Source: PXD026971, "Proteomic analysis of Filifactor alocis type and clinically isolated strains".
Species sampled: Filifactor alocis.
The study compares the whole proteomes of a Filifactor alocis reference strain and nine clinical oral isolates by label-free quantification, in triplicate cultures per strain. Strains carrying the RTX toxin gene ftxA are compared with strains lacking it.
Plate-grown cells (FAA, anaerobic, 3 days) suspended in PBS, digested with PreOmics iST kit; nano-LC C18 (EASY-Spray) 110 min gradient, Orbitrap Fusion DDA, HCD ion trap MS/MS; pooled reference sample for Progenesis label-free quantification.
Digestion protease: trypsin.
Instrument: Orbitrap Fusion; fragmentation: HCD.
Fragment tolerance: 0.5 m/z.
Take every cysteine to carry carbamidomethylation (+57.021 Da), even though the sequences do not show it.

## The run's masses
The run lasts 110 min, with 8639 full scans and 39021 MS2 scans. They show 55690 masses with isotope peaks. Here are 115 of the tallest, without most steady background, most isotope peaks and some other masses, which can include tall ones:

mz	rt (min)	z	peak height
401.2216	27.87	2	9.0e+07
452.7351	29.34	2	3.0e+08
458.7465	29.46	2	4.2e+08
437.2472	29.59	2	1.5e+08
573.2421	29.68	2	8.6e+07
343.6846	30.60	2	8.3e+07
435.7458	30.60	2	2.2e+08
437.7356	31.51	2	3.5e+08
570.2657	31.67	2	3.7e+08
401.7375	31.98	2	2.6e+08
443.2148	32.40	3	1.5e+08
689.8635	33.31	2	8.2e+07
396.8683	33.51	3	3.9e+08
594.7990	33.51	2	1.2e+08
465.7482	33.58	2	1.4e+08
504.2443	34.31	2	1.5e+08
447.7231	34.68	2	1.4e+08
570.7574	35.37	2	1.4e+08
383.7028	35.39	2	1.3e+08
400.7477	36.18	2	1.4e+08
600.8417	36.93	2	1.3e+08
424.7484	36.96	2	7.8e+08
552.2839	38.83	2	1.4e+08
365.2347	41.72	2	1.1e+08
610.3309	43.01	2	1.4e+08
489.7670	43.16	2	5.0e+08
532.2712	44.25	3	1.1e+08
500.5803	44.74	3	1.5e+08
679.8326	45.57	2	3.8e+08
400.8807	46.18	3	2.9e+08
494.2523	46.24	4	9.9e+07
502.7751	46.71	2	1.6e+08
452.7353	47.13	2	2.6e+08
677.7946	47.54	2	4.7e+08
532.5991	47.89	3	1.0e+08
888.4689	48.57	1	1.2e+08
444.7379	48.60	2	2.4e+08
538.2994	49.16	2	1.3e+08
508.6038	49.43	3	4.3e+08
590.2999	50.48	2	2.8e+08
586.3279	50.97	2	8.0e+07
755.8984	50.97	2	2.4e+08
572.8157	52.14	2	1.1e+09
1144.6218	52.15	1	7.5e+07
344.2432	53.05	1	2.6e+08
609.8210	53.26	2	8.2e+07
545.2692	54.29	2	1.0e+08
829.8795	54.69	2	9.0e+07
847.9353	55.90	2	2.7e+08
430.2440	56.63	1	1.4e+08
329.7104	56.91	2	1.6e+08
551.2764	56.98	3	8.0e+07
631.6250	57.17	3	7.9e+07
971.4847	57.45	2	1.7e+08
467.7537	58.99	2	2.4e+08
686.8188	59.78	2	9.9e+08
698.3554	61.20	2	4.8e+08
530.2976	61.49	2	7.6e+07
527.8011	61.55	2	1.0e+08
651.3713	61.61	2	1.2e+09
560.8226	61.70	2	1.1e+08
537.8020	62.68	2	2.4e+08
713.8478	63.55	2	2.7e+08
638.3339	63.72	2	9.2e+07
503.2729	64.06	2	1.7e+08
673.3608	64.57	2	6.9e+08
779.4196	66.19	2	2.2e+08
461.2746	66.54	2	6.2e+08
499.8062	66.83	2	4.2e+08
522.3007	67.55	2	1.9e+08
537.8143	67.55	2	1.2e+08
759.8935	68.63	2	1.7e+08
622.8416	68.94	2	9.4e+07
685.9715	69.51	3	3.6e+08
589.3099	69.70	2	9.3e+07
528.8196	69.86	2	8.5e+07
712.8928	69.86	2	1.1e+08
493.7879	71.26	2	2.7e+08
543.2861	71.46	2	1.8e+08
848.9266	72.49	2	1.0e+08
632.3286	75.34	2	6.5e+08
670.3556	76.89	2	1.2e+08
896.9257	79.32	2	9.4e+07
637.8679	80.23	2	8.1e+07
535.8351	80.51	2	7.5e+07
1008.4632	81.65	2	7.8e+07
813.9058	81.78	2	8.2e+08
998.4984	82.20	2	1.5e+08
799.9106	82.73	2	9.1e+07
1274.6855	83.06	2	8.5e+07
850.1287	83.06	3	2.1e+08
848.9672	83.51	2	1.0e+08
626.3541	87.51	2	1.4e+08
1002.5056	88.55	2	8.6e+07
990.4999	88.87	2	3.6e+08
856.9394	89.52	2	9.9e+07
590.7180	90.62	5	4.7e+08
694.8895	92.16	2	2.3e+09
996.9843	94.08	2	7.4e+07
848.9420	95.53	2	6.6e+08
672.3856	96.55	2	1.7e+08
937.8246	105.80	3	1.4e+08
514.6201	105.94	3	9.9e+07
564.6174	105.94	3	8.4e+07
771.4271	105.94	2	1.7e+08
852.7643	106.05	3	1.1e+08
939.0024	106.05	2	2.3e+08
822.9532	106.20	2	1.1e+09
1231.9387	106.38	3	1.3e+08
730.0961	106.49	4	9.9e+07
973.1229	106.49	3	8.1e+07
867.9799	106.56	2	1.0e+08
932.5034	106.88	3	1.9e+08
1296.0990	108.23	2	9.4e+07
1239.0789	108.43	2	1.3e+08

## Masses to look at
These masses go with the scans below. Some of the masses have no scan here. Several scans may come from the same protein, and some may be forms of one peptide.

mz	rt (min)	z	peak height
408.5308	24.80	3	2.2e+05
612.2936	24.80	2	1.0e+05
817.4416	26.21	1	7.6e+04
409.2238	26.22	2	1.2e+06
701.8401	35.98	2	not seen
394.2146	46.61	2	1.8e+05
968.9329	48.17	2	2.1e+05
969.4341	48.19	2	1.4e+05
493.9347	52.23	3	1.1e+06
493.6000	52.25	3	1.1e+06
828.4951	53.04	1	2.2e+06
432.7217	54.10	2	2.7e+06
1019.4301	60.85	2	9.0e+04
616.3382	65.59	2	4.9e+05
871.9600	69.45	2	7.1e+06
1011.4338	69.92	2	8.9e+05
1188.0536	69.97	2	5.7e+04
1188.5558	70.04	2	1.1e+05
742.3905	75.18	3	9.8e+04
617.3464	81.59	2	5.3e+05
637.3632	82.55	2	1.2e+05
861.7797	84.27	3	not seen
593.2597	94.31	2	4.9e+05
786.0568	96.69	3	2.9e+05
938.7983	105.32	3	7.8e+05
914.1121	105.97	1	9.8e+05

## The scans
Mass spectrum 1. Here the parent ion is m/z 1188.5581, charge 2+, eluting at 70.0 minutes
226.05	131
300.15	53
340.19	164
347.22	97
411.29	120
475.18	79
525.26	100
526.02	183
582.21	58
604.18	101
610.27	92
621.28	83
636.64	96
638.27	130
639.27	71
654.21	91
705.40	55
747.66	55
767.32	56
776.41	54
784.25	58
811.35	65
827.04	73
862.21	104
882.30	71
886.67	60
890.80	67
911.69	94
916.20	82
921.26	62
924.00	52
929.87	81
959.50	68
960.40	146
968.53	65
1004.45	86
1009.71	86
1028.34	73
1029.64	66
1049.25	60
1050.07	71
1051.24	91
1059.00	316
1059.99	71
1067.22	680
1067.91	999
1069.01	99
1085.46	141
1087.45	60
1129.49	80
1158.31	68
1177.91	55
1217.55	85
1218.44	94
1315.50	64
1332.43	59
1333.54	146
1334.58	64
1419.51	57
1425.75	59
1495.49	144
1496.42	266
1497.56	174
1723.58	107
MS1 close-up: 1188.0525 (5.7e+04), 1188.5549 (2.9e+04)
Suggested sequence: EIPQNANIYDEENQLEQAEK via the M+1 peak
Posterior probability: 0.95
Close rivals: none close
Peak labels: 340.19 b3, 347.22 y3, 475.18 y4, 582.21 b5, 604.18 y5, 767.32 b7, 862.21 b8-H2O or y14 2+, 959.50 y8, 1009.71 y17-H2O 2+, 1067.22 y18 2+, 1158.31 b10, 1217.55 y10, 1315.50 y11-NH3, 1332.43 y11, 1495.49 y12

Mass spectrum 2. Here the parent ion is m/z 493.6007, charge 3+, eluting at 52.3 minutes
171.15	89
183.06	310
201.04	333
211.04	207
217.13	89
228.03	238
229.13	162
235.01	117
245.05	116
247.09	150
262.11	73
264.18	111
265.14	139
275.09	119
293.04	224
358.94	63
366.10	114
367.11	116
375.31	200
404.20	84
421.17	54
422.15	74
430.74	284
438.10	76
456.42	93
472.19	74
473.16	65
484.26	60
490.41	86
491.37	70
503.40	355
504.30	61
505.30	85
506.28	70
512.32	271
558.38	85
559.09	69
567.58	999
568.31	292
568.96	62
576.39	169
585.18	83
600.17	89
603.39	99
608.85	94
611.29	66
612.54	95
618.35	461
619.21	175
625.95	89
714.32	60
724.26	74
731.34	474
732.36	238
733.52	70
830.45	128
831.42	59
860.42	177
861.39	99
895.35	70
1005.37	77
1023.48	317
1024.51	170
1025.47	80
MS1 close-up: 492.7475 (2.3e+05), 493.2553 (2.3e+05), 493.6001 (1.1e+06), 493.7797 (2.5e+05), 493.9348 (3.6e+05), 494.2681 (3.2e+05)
Suggested sequence: EVVQYEIDSIRK
Posterior probability: 0.99
Close rivals: none close
Peak labels: 201.04 a2, 211.04 b2-H2O, 430.74 y7 2+, 438.10 b4-H2O, 503.40 y4, 504.30 y4 13C, 512.32 y8 2+, 576.39 y9 2+, 618.35 y5, 625.95 y10 2+, 714.32 y6-NH3, 731.34 y6, 732.36 y6 13C, 860.42 y7, 1023.48 y8, 1024.51 y8 13C

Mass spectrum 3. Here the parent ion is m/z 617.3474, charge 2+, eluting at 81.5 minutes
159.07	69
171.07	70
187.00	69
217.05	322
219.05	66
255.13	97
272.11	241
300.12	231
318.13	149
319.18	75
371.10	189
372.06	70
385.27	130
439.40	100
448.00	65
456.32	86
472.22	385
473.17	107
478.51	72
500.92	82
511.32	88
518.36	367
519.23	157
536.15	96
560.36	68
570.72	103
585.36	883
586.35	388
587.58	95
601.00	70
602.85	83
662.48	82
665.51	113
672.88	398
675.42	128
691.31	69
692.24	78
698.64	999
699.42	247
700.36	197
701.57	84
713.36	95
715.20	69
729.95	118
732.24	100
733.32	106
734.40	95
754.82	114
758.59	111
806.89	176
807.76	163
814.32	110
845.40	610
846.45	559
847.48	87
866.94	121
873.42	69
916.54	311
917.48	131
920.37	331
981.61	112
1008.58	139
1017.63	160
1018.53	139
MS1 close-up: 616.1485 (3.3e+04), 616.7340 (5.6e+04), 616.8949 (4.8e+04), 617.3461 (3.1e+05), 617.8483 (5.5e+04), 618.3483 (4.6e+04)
Suggested sequence: TDTAFILSIPR
Posterior probability: 0.99
Close rivals: none close
Peak labels: 217.05 b2, 255.13 y2-NH3, 272.11 y2, 300.12 b3-H2O, 318.13 b3, 371.10 b4-H2O, 385.27 y3, 472.22 y4, 473.17 y4 13C, 536.15 b5, 585.36 y5, 586.35 y5 13C, 698.64 y6, 845.40 y7, 916.54 y8, 917.48 y8 13C, 1017.63 y9

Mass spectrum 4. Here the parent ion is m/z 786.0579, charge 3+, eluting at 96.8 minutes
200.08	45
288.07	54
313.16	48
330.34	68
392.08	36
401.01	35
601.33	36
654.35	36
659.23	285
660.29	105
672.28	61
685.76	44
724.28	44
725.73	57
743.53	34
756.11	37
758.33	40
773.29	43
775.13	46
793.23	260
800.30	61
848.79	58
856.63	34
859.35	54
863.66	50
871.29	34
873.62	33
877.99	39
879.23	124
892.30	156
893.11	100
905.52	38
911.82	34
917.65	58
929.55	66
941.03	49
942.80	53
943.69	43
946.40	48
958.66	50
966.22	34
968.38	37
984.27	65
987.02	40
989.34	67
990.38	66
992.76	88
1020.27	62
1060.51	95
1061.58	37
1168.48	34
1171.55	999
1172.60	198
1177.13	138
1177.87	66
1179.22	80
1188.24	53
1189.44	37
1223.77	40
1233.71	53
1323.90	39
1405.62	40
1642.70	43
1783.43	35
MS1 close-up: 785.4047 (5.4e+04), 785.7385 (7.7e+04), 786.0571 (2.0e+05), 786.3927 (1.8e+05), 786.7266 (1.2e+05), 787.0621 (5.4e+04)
Suggested sequence: DGDIEAAAQIIAQNSSLPAVCGR
Posterior probability: 0.99
Close rivals: none close
Peak labels: 288.07 b3, 392.08 y3, 401.01 b4, 601.33 b6, 659.23 y6, 660.29 y6 13C, 672.28 b7, 793.23 b16 2+, 859.35 y8, 871.29 b9, 946.40 y9, 984.27 b10, 1060.51 y10, 1061.58 y10 13C, 1168.48 b12, 1171.55 y11-NH3, 1172.60 y11-NH3 13C

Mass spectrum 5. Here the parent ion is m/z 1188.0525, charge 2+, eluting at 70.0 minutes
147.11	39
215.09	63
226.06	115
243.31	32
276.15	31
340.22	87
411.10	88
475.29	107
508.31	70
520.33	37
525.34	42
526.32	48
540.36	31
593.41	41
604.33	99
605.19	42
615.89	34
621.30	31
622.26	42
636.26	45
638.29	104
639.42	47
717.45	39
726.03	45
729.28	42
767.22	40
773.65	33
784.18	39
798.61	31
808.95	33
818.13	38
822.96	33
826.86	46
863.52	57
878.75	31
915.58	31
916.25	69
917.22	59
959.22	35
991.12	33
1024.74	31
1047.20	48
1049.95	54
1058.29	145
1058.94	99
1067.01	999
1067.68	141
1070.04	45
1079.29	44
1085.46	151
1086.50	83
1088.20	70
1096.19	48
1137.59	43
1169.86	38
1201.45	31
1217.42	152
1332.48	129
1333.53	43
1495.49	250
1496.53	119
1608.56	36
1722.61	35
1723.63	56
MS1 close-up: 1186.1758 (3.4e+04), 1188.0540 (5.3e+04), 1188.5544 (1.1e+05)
Suggested sequence: EIPQNANIYDEENQLEQAEK
Posterior probability: 0.99
Close rivals: none close
Peak labels: 147.11 y1, 215.09 a2, 226.06 b2-NH3, 276.15 y2, 340.22 b3, 475.29 y4, 604.33 y5, 605.19 y5 13C, 636.26 b6-NH3, 717.45 y6, 767.22 b7, 863.52 b8-NH3, 959.22 y8, 1058.29 y18-H2O 2+ or y18-NH3 2+, 1067.01 y18 2+, 1217.42 y10, 1332.48 y11, 1333.53 y11 13C, 1495.49 y12, 1496.53 y12 13C, 1608.56 y13, 1722.61 y14

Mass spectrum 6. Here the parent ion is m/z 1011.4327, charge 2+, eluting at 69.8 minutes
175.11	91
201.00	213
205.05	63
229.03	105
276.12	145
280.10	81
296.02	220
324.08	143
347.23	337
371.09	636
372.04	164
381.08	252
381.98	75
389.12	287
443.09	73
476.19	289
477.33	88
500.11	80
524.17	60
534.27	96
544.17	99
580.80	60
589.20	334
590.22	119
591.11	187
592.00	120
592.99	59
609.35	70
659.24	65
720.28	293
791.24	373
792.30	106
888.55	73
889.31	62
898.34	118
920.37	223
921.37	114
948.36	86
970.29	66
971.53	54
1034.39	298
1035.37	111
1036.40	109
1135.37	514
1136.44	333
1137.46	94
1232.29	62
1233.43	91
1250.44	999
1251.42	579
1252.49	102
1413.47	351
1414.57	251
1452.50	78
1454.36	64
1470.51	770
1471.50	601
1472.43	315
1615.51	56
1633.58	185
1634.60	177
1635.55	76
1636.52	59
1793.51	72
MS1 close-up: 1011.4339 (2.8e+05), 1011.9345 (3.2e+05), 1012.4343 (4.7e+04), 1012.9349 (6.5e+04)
Suggested sequence: EVCYGYDTNEAMLEATR
Posterior probability: 0.99
Close rivals: none close
Peak labels: 175.11 y1, 201.00 a2, 229.03 b2, 276.12 y2, 347.23 y3, 371.09 b3-H2O, 372.04 b3-H2O 13C, 389.12 b3, 476.19 y4, 477.33 y4 13C, 524.17 a4, 589.20 y5, 590.22 y5 13C, 591.11 b5-H2O, 720.28 y6, 791.24 y7, 792.30 y7 13C, 920.37 y8, 921.37 y8 13C, 970.29 b8-H2O, 1034.39 y9, 1035.37 y9 13C, 1135.37 y10, 1136.44 y10 13C, 1232.29 y11-H2O, 1233.43 y11-NH3, 1250.44 y11, 1251.42 y11 13C, 1413.47 y12, 1414.57 y12 13C, 1452.50 y13-H2O, 1470.51 y13, 1471.50 y13 13C, 1615.51 y14-H2O, 1633.58 y14, 1634.60 y14 13C, 1793.51 y15

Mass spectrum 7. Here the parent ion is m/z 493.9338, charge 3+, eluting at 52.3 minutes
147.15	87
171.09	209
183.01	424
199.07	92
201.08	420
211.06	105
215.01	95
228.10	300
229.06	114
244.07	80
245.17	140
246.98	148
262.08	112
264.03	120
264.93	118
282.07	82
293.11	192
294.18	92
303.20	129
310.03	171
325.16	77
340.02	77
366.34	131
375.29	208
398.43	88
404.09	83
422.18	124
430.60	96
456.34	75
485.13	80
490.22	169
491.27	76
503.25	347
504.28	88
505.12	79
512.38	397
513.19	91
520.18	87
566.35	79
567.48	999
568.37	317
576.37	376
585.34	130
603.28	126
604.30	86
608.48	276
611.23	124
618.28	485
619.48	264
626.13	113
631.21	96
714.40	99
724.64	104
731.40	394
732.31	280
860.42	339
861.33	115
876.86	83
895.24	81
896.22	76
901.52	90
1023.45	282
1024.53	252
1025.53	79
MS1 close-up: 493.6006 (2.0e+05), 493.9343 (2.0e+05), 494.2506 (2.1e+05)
Suggested sequence: EVVQYEIDSIRK via the M+1 peak
Posterior probability: 0.99
Close rivals: none close
Peak labels: 147.15 y1, 201.08 a2, 211.06 b2-H2O, 303.20 y2, 366.34 y6 2+, 430.60 y7 2+, 456.34 b4, 503.25 y4, 504.28 y4 13C, 512.38 y8 2+, 576.37 y9 2+, 618.28 y5, 626.13 y10 2+, 714.40 y6-NH3, 731.40 y6, 860.42 y7, 1023.45 y8

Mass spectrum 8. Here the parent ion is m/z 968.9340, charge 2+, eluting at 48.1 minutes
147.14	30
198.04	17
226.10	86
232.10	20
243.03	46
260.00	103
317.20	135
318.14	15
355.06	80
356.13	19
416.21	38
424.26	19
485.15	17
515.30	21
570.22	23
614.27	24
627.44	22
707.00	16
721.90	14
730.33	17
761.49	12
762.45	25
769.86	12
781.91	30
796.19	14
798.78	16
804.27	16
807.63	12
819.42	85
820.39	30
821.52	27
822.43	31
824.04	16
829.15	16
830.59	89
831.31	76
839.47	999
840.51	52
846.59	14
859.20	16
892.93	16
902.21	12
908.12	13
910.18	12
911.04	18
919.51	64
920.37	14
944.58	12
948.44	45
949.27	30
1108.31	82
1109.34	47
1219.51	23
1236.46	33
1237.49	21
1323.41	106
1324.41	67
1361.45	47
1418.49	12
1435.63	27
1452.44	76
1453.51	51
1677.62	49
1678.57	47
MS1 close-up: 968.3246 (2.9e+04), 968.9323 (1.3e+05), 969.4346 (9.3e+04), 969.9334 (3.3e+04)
Suggested sequence: VCPQESQCEGSCVVGIK
Posterior probability: 0.99
Close rivals: none close
Peak labels: 147.14 y1, 260.00 b2 or y2, 317.20 y3, 416.21 y4, 515.30 y5, 614.27 b5, 762.45 y7, 781.91 y14-H2O 2+, 819.42 y8, 820.39 y8 13C, 830.59 y15-H2O 2+, 839.47 y15 2+, 919.51 y16 2+, 948.44 y9, 949.27 y9 13C, 1108.31 y10, 1109.34 y10 13C, 1219.51 y11-NH3, 1236.46 y11, 1237.49 y11 13C, 1323.41 y12, 1324.41 y12 13C, 1435.63 y13-NH3, 1452.44 y13, 1453.51 y13 13C

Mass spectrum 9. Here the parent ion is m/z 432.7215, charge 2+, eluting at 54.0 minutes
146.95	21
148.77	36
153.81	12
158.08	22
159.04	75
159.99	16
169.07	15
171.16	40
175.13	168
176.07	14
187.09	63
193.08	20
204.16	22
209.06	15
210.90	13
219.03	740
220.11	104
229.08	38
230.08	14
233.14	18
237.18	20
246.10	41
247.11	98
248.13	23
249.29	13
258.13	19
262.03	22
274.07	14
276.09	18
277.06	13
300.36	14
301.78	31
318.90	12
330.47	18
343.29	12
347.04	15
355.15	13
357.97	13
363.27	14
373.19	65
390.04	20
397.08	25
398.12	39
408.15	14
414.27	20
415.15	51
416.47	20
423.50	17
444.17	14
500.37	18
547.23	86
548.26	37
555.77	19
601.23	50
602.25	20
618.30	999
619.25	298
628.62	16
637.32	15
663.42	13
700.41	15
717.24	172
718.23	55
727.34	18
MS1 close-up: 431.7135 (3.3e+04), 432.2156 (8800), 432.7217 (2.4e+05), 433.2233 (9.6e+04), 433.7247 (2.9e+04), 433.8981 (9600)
Suggested sequence: FVADWAR
Posterior probability: 0.99
Close rivals: none close
Peak labels: 158.08 y1-NH3, 159.04 imm. W, 175.13 y1, 219.03 a2, 246.10 y2, 247.11 b2, 547.23 y4, 548.26 y4 13C, 618.30 y5, 717.24 y6, 718.23 y6 13C

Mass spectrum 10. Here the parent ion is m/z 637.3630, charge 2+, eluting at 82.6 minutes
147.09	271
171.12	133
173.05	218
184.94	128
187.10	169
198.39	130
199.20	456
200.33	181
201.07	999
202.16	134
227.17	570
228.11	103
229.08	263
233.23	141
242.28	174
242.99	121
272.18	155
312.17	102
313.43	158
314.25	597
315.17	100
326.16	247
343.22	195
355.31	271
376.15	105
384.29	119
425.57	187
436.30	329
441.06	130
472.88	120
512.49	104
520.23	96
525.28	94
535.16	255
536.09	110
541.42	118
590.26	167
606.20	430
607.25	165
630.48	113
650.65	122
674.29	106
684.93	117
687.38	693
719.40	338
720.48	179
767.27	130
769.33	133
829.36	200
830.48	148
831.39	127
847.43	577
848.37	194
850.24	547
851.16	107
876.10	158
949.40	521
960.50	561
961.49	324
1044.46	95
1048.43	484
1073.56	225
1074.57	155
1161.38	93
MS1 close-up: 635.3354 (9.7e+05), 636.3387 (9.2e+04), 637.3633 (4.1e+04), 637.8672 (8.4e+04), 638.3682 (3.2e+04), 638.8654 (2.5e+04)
Suggested sequence: AEILQLAVSAMK
Posterior probability: 0.99
Close rivals: none close
Peak labels: 147.09 y1, 173.05 a2, 201.07 b2, 314.25 b3, 436.30 y4, 535.16 y5, 536.09 y5 13C, 606.20 y6, 607.25 y6 13C, 719.40 y7, 720.48 y7 13C, 847.43 y8, 848.37 y8 13C, 960.50 y9, 961.49 y9 13C, 1073.56 y10, 1074.57 y10 13C

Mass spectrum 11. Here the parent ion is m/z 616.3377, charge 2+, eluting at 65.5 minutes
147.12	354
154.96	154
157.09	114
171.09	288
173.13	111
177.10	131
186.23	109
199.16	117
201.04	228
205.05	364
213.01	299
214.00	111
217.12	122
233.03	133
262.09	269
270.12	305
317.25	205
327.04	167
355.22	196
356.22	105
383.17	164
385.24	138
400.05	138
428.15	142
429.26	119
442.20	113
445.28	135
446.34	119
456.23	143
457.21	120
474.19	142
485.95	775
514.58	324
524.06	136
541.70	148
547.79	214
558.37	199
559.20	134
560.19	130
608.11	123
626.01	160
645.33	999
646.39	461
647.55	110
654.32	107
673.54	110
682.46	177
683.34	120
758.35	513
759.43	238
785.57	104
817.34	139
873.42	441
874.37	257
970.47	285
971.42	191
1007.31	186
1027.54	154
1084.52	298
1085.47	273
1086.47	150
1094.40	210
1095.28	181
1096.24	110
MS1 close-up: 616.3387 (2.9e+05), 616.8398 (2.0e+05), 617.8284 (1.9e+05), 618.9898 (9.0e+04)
Suggested sequence: FGGPDLSIQAVK
Posterior probability: 0.99
Close rivals: none close
Peak labels: 147.12 y1, 177.10 a2, 205.05 b2, 262.09 b3, 317.25 y3, 428.15 y4-NH3 or y8-H2O 2+, 445.28 y4, 456.23 b5-H2O, 474.19 b5, 485.95 y9 2+, 514.58 y10 2+, 558.37 y5, 645.33 y6, 646.39 y6 13C, 758.35 y7, 759.43 y7 13C, 873.42 y8, 874.37 y8 13C, 970.47 y9, 971.42 y9 13C, 1027.54 y10, 1084.52 y11

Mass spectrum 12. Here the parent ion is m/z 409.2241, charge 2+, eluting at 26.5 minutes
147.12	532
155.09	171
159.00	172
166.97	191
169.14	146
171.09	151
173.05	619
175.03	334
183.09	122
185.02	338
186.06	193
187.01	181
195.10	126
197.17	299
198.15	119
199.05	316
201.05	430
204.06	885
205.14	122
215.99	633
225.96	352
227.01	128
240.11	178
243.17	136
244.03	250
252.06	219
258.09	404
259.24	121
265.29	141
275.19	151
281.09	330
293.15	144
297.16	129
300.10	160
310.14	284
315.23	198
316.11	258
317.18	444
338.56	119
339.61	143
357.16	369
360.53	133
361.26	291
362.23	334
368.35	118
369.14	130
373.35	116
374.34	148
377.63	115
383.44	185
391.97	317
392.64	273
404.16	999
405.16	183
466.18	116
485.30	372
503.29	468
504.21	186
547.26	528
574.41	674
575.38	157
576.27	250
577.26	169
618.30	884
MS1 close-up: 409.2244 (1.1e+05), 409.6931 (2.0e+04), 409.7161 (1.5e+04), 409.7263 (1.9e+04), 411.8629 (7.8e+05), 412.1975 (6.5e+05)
Suggested sequence: NEAVSIGK
Posterior probability: 0.90
Close rivals: none close
Peak labels: 147.12 y1, 204.06 y2, 215.99 a2, 244.03 b2, 297.16 b3-H2O, 315.23 b3, 317.18 y3, 404.16 y4, 405.16 y4 13C, 503.29 y5, 504.21 y5 13C, 574.41 y6, 575.38 y6 13C

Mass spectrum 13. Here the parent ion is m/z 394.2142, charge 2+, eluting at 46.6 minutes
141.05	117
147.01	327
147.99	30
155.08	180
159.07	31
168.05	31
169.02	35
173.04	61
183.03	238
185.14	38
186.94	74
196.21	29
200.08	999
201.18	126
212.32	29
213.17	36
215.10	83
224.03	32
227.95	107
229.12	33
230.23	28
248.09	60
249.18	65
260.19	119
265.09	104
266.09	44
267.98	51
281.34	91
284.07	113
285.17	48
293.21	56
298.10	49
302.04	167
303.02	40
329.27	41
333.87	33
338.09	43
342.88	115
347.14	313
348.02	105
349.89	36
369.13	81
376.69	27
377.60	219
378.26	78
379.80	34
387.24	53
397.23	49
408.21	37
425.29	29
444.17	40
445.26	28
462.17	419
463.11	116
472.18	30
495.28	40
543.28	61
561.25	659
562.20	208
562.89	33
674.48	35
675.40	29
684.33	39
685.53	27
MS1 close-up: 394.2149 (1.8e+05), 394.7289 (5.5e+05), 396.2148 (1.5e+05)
Suggested sequence: no confident match

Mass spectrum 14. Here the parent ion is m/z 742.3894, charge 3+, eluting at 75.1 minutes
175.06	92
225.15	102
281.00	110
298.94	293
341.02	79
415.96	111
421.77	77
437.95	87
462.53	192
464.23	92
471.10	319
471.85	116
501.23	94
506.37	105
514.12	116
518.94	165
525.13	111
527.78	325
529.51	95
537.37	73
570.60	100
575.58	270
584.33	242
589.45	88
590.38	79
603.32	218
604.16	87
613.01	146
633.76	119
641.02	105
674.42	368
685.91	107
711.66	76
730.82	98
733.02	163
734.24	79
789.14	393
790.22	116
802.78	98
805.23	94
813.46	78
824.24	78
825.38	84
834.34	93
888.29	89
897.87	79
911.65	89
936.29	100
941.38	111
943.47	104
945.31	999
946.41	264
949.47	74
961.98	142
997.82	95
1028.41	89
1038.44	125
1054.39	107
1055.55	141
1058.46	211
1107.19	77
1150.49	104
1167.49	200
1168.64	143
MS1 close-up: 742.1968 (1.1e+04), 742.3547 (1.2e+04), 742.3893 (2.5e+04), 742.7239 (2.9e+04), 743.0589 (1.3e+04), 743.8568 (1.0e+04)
Suggested sequence: QGATDRVNVLLLGVDAPESDR
Posterior probability: 0.99
Close rivals: none close
Peak labels: 175.06 y1, 341.02 b4-NH3, 421.77 b8 2+, 471.10 b9 2+, 506.37 y4, 518.94 b10-H2O 2+, 527.78 b10 2+, 584.33 b11 2+, 603.32 y5, 604.16 y5 13C, 641.02 b12 2+, 674.42 y6, 789.14 y7, 790.22 y7 13C, 824.24 b8-H2O, 825.38 b8-NH3, 888.29 y8, 941.38 b9, 945.31 y9, 946.41 y9 13C, 1054.39 b10, 1058.46 y10, 1167.49 b11, 1168.64 b11 13C

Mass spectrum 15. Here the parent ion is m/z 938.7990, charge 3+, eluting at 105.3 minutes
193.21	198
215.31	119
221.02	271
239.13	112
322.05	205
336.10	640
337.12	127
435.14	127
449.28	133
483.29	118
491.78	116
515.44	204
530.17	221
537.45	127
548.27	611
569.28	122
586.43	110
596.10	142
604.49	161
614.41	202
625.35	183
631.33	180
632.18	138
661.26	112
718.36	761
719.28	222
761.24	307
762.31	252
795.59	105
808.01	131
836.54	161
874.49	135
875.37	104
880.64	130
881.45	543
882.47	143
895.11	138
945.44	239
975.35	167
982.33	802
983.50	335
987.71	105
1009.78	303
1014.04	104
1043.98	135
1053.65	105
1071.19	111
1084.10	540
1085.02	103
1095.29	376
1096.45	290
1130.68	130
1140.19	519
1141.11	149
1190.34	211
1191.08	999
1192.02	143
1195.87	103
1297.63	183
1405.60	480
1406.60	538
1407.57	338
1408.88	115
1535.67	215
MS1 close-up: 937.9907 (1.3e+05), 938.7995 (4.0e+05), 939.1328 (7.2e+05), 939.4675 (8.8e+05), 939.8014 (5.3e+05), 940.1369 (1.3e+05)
Suggested sequence: GYDVTIFEAFHEPGGVLTYGIPEFR
Posterior probability: 0.99
Close rivals: none close
Peak labels: 221.02 b2, 322.05 y2, 336.10 b3, 435.14 b4, 491.78 y8 2+, 530.17 y4-H2O, 548.27 y4, 631.33 b6-H2O, 661.26 y5, 718.36 y6, 719.28 y6 13C, 836.54 y15 2+, 881.45 y7, 882.47 y7 13C, 945.44 y17 2+, 982.33 y8, 983.50 y8 13C, 1009.78 y18 2+, 1095.29 y9, 1096.45 y9 13C, 1140.19 y20 2+, 1191.08 y21 2+, 1297.63 y23 2+, 1405.60 y13

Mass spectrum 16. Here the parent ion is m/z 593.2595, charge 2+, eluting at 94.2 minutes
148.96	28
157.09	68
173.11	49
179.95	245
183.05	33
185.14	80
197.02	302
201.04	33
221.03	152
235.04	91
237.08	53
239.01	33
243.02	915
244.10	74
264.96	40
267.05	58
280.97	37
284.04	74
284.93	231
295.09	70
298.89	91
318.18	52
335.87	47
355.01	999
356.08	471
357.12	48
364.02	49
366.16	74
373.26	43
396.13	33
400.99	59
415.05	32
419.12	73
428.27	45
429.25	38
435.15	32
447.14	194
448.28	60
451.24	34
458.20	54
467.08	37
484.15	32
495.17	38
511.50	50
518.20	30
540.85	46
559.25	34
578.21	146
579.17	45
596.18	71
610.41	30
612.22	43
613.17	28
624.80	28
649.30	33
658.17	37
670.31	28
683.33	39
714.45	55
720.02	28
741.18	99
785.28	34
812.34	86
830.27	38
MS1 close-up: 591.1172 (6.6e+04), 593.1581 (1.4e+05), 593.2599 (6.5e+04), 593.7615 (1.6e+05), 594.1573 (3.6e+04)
Suggested sequence: unknown

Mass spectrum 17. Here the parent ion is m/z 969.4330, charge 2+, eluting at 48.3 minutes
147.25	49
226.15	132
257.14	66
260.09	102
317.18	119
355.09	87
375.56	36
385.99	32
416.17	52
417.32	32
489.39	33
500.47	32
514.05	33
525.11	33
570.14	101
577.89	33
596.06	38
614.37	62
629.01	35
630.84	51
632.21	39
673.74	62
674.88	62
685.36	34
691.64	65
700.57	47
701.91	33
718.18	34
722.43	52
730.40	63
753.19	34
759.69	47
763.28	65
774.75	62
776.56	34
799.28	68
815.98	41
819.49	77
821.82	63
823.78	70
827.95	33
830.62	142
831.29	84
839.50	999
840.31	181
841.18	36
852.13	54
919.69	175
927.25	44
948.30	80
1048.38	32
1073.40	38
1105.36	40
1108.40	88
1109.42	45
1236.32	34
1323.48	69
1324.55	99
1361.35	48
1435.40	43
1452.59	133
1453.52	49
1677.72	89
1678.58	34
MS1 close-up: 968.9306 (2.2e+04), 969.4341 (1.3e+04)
Suggested sequence: VCPQESQCEGSCVVGIK via the M+1 peak
Posterior probability: 0.99
Close rivals: none close
Peak labels: 147.25 y1, 260.09 b2 or y2, 317.18 y3, 416.17 y4, 614.37 b5, 819.49 y8, 830.62 y15-H2O 2+, 839.50 y15 2+, 919.69 y16 2+, 948.30 y9, 1108.40 y10, 1109.42 y10 13C, 1323.48 y12, 1452.59 y13, 1453.52 y13 13C, 1677.72 y15 or b15

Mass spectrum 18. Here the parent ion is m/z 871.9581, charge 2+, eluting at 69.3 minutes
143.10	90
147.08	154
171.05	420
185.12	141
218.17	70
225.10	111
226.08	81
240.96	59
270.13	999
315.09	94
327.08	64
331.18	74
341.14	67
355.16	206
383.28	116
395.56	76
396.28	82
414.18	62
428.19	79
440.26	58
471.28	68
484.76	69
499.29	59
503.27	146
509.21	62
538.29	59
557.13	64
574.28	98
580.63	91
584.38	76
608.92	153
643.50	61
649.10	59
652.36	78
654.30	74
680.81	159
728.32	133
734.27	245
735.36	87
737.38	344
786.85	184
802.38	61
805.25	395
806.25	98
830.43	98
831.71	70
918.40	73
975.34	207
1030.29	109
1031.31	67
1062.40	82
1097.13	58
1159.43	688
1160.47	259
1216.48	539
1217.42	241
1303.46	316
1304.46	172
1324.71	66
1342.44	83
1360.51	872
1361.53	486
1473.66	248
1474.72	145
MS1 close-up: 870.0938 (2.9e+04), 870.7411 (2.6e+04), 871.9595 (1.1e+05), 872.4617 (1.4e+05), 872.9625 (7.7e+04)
Suggested sequence: VAVIGSGPSGLACAGDLAK
Posterior probability: 0.99
Close rivals: none close
Peak labels: 143.10 a2, 147.08 y1, 171.05 b2, 218.17 y2, 270.13 b3, 331.18 y3, 355.16 a4, 383.28 b4, 428.19 y4-H2O, 440.26 b5, 499.29 a6, 503.27 y5, 509.21 b6-H2O, 557.13 y6-NH3, 574.28 y6, 580.63 y12 2+, 584.38 b7, 608.92 y13 2+, 652.36 y14 2+, 680.81 y15 2+, 728.32 y16-H2O 2+, 734.27 y7, 735.36 y7 13C, 737.38 y16 2+, 786.85 y17 2+, 805.25 y8, 806.25 y8 13C, 918.40 y9, 975.34 y10, 1062.40 y11, 1159.43 y12, 1160.47 y12 13C, 1216.48 y13, 1217.42 y13 13C, 1303.46 y14, 1304.46 y14 13C, 1342.44 y15-H2O, 1360.51 y15, 1361.53 y15 13C, 1473.66 y16, 1474.72 y16 13C

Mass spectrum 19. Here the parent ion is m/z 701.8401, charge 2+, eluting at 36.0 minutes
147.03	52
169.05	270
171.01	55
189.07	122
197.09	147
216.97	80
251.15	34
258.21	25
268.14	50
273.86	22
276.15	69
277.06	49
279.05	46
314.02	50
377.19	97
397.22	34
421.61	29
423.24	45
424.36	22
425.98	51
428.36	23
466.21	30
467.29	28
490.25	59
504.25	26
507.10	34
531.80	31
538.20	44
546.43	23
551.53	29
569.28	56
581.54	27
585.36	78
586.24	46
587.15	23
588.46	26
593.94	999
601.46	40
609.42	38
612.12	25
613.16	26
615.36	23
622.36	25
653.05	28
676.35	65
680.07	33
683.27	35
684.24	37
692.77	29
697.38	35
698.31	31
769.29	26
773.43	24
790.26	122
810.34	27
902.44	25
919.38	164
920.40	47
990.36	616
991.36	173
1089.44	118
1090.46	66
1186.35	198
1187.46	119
Suggested sequence: SEPVAENGEITEK
Posterior probability: 0.99
Close rivals: none close
Peak labels: 147.03 y1, 189.07 a2, 216.97 b2, 276.15 y2, 314.02 b3, 377.19 y3, 466.21 b5-H2O, 490.25 y4, 593.94 y11 2+, 613.16 b6, 676.35 y6, 692.77 parent-H2O 2+, 790.26 y7, 919.38 y8, 920.40 y8 13C, 990.36 y9, 991.36 y9 13C, 1089.44 y10, 1090.46 y10 13C, 1186.35 y11, 1187.46 y11 13C

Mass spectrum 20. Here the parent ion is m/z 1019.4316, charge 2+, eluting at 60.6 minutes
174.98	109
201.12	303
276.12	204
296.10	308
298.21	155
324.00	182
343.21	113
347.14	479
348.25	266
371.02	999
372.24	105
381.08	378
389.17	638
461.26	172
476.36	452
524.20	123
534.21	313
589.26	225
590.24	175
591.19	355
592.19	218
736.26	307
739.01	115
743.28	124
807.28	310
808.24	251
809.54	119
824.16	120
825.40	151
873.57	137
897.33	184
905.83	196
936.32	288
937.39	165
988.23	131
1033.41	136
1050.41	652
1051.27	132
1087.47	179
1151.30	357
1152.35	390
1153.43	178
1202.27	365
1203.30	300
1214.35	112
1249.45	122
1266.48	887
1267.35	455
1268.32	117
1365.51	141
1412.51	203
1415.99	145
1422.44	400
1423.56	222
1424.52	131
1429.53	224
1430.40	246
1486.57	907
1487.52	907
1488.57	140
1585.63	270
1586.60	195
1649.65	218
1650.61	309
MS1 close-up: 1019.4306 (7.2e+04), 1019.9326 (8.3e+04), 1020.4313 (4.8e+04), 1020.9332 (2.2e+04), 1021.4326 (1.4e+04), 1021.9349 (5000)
Against scan 6, this peptide measures about 16.00 Da heavier. The peaks in common include scan 6's b3, y1, y2, y3, y4 and y5. Shifted by that mass: scan 6's y6 to 736.26, y7 to 807.28, y8 to 936.32, y9 to 1050.41, y10 to 1151.30.
Suggested sequence: EVCYGYDTNEAM(ox)LEATR
Posterior probability: 0.99
Close rivals: none close
Peak labels: 174.98 y1, 201.12 a2, 276.12 y2, 347.14 y3, 371.02 b3-H2O, 389.17 b3, 476.36 y4, 524.20 a4, 534.21 b4-H2O, 589.26 y5, 591.19 b5-H2O, 736.26 y6, 807.28 y7, 825.40 y14 2+, 905.83 y15 2+, 936.32 y8, 937.39 y8 13C, 988.23 b8, 1033.41 y9-NH3, 1050.41 y9, 1051.27 y9 13C, 1151.30 y10, 1214.35 b10-NH3, 1249.45 y11-NH3, 1266.48 y11, 1267.35 y11 13C, 1412.51 y12-NH3, 1429.53 y12, 1430.40 y12 13C, 1486.57 y13, 1487.52 y13 13C, 1649.65 y14

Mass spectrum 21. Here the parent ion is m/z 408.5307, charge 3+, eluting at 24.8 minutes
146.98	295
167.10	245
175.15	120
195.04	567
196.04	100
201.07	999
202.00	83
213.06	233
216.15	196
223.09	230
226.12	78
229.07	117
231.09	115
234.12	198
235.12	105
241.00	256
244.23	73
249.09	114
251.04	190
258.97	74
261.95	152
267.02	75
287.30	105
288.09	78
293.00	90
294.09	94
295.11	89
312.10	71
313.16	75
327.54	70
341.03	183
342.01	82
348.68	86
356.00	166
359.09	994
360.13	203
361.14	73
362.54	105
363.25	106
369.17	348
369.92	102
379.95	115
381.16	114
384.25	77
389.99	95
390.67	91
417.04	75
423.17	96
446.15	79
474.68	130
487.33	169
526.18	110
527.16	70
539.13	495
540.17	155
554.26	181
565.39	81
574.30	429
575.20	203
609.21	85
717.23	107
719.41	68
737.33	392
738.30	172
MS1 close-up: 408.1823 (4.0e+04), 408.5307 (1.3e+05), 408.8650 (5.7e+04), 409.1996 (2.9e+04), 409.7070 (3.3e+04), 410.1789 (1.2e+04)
Suggested sequence: EEDIYSKPDK
Posterior probability: 0.99
Close rivals: none close
Peak labels: 146.98 y1, 231.09 a2, 258.97 b2, 261.95 y2, 356.00 b3-H2O, 359.09 y3, 360.13 y3 13C, 369.17 y6 2+ or b6 2+, 487.33 y4, 539.13 b9 2+, 574.30 y5, 575.20 y5 13C, 737.33 y6 or b6

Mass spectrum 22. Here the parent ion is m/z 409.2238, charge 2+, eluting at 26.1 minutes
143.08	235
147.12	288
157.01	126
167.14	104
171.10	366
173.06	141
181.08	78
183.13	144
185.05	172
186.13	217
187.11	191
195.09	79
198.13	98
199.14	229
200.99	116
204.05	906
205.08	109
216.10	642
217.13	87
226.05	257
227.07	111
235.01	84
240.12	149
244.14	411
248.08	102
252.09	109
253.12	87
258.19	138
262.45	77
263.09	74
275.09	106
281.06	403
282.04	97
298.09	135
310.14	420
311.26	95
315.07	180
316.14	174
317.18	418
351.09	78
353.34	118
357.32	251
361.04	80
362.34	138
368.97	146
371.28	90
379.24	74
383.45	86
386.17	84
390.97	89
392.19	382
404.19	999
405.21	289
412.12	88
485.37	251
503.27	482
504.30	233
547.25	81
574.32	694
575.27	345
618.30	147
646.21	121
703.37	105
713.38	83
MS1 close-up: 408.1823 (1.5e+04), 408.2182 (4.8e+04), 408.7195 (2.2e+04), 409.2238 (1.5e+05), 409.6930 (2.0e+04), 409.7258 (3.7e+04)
The same precursor as scan 12 and at about the same time. Recurring here: scan 12's b2, b3, y1, y2, y3, y4, y5 and y6.
Suggested sequence: NEAVSIGK
Posterior probability: 0.99
Close rivals: none close
Peak labels: 147.12 y1, 186.13 y2-H2O, 204.05 y2, 216.10 a2, 226.05 b2-H2O, 244.14 b2, 252.09 y5 2+, 298.09 b3-NH3, 315.07 b3, 317.18 y3, 386.17 y4-H2O or a4, 404.19 y4, 405.21 y4 13C, 503.27 y5, 574.32 y6, 575.27 y6 13C, 703.37 y7

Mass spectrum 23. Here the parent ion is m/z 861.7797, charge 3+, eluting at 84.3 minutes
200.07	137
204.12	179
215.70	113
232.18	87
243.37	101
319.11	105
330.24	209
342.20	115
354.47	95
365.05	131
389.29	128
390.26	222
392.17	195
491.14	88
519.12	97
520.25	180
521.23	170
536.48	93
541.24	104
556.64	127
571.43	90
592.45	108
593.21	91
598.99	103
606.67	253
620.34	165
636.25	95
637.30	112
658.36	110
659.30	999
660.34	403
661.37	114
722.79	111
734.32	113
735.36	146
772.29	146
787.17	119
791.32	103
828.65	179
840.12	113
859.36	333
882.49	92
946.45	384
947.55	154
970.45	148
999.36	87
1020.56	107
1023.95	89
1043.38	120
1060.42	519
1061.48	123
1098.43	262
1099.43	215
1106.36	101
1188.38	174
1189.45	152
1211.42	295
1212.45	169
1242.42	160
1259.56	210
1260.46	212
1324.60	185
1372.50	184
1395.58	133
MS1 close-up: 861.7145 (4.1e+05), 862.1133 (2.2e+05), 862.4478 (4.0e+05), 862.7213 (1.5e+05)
Compared with scan 4, the neutral mass is about 227.17 Da heavier. The peaks in common include that scan's y3, y6, y8, y9 and y10. Shifted by that mass: that scan's b9 to 1098.43 (b11 here), b10 to 1211.42 (b12 here), b12 to 1395.58 (b14 here).
Suggested sequence: VKDGDIEAAAQIIAQNSSLPAVCGR
Posterior probability: 0.99
Close rivals: none close
Peak labels: 200.07 a2, 232.18 y2, 330.24 y6 2+, 392.17 y3, 491.14 y4, 606.67 b12 2+, 659.30 y6, 660.34 y6 13C, 772.29 y7, 859.36 y8, 946.45 y9, 947.55 y9 13C, 970.45 b10, 1043.38 y10-NH3, 1060.42 y10, 1061.48 y10 13C, 1098.43 b11, 1099.43 b11 13C, 1188.38 y11, 1189.45 y11 13C, 1211.42 b12, 1212.45 b12 13C, 1242.42 y24 2+ or y12-NH3, 1259.56 y12, 1324.60 b13, 1372.50 y13, 1395.58 b14

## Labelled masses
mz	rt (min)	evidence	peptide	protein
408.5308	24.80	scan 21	EEDIYSKPDK	Cell envelope-like function transcriptional attenuator common domain protein (D6GQL2)
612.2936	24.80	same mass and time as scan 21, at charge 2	EEDIYSKPDK	Cell envelope-like function transcriptional attenuator common domain protein (D6GQL2)
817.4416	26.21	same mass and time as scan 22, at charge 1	NEAVSIGK	gltA
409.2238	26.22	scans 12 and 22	NEAVSIGK	gltA
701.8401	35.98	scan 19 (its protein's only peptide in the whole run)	SEPVAENGEITEK	Septum site-determining protein MinC (D6GQ23) (rests on one peptide)
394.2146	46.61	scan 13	unknown	-
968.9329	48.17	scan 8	VCPQESQCEGSCVVGIK	gltA
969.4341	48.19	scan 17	VCPQESQCEGSCVVGIK via the M+1 peak	gltA
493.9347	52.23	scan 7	EVVQYEIDSIRK via the M+1 peak	gltA
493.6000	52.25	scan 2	EVVQYEIDSIRK	gltA
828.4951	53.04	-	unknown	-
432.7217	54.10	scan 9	FVADWAR	gltA
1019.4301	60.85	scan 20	EVCYGYDTNEAM(ox)LEATR	gltA
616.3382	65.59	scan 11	FGGPDLSIQAVK	Cell envelope-like function transcriptional attenuator common domain protein (D6GQL2)
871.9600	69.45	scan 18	VAVIGSGPSGLACAGDLAK	gltA
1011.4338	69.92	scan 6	EVCYGYDTNEAMLEATR	gltA
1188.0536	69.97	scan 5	EIPQNANIYDEENQLEQAEK	Cell envelope-like function transcriptional attenuator common domain protein (D6GQL2)
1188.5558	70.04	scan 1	EIPQNANIYDEENQLEQAEK via the M+1 peak	Cell envelope-like function transcriptional attenuator common domain protein (D6GQL2)
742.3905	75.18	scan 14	QGATDRVNVLLLGVDAPESDR	Cell envelope-like function transcriptional attenuator common domain protein (D6GQL2)
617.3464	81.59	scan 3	TDTAFILSIPR	Cell envelope-like function transcriptional attenuator common domain protein (D6GQL2)
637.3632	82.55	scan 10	AEILQLAVSAMK	Cell envelope-like function transcriptional attenuator common domain protein (D6GQL2)
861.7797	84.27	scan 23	VKDGDIEAAAQIIAQNSSLPAVCGR	gltA
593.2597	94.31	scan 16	unknown	-
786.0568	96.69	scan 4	DGDIEAAAQIIAQNSSLPAVCGR	gltA
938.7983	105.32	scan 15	GYDVTIFEAFHEPGGVLTYGIPEFR	gltA
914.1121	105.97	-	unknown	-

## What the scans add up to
- Scans 1, 3, 5, 10, 11, 14 and 21: 6 peptides of Cell envelope-like function transcriptional attenuator common domain protein (HMPREF0389_00987, D6GQL2). These scans cover residues 45-65, 84-94, 115-126, 250-261 and 342-371 of its 434 residues.
- Scans 2, 4, 6, 7, 8, 9, 12, 15, 17, 18, 20, 22 and 23: 9 peptides of Glutamate synthase (NADPH), homotetrameric (gltA, D6GR40). These scans cover residues 24-40, 66-115, 119-125, 142-160, 162-186 and 191-202 of its 465 residues.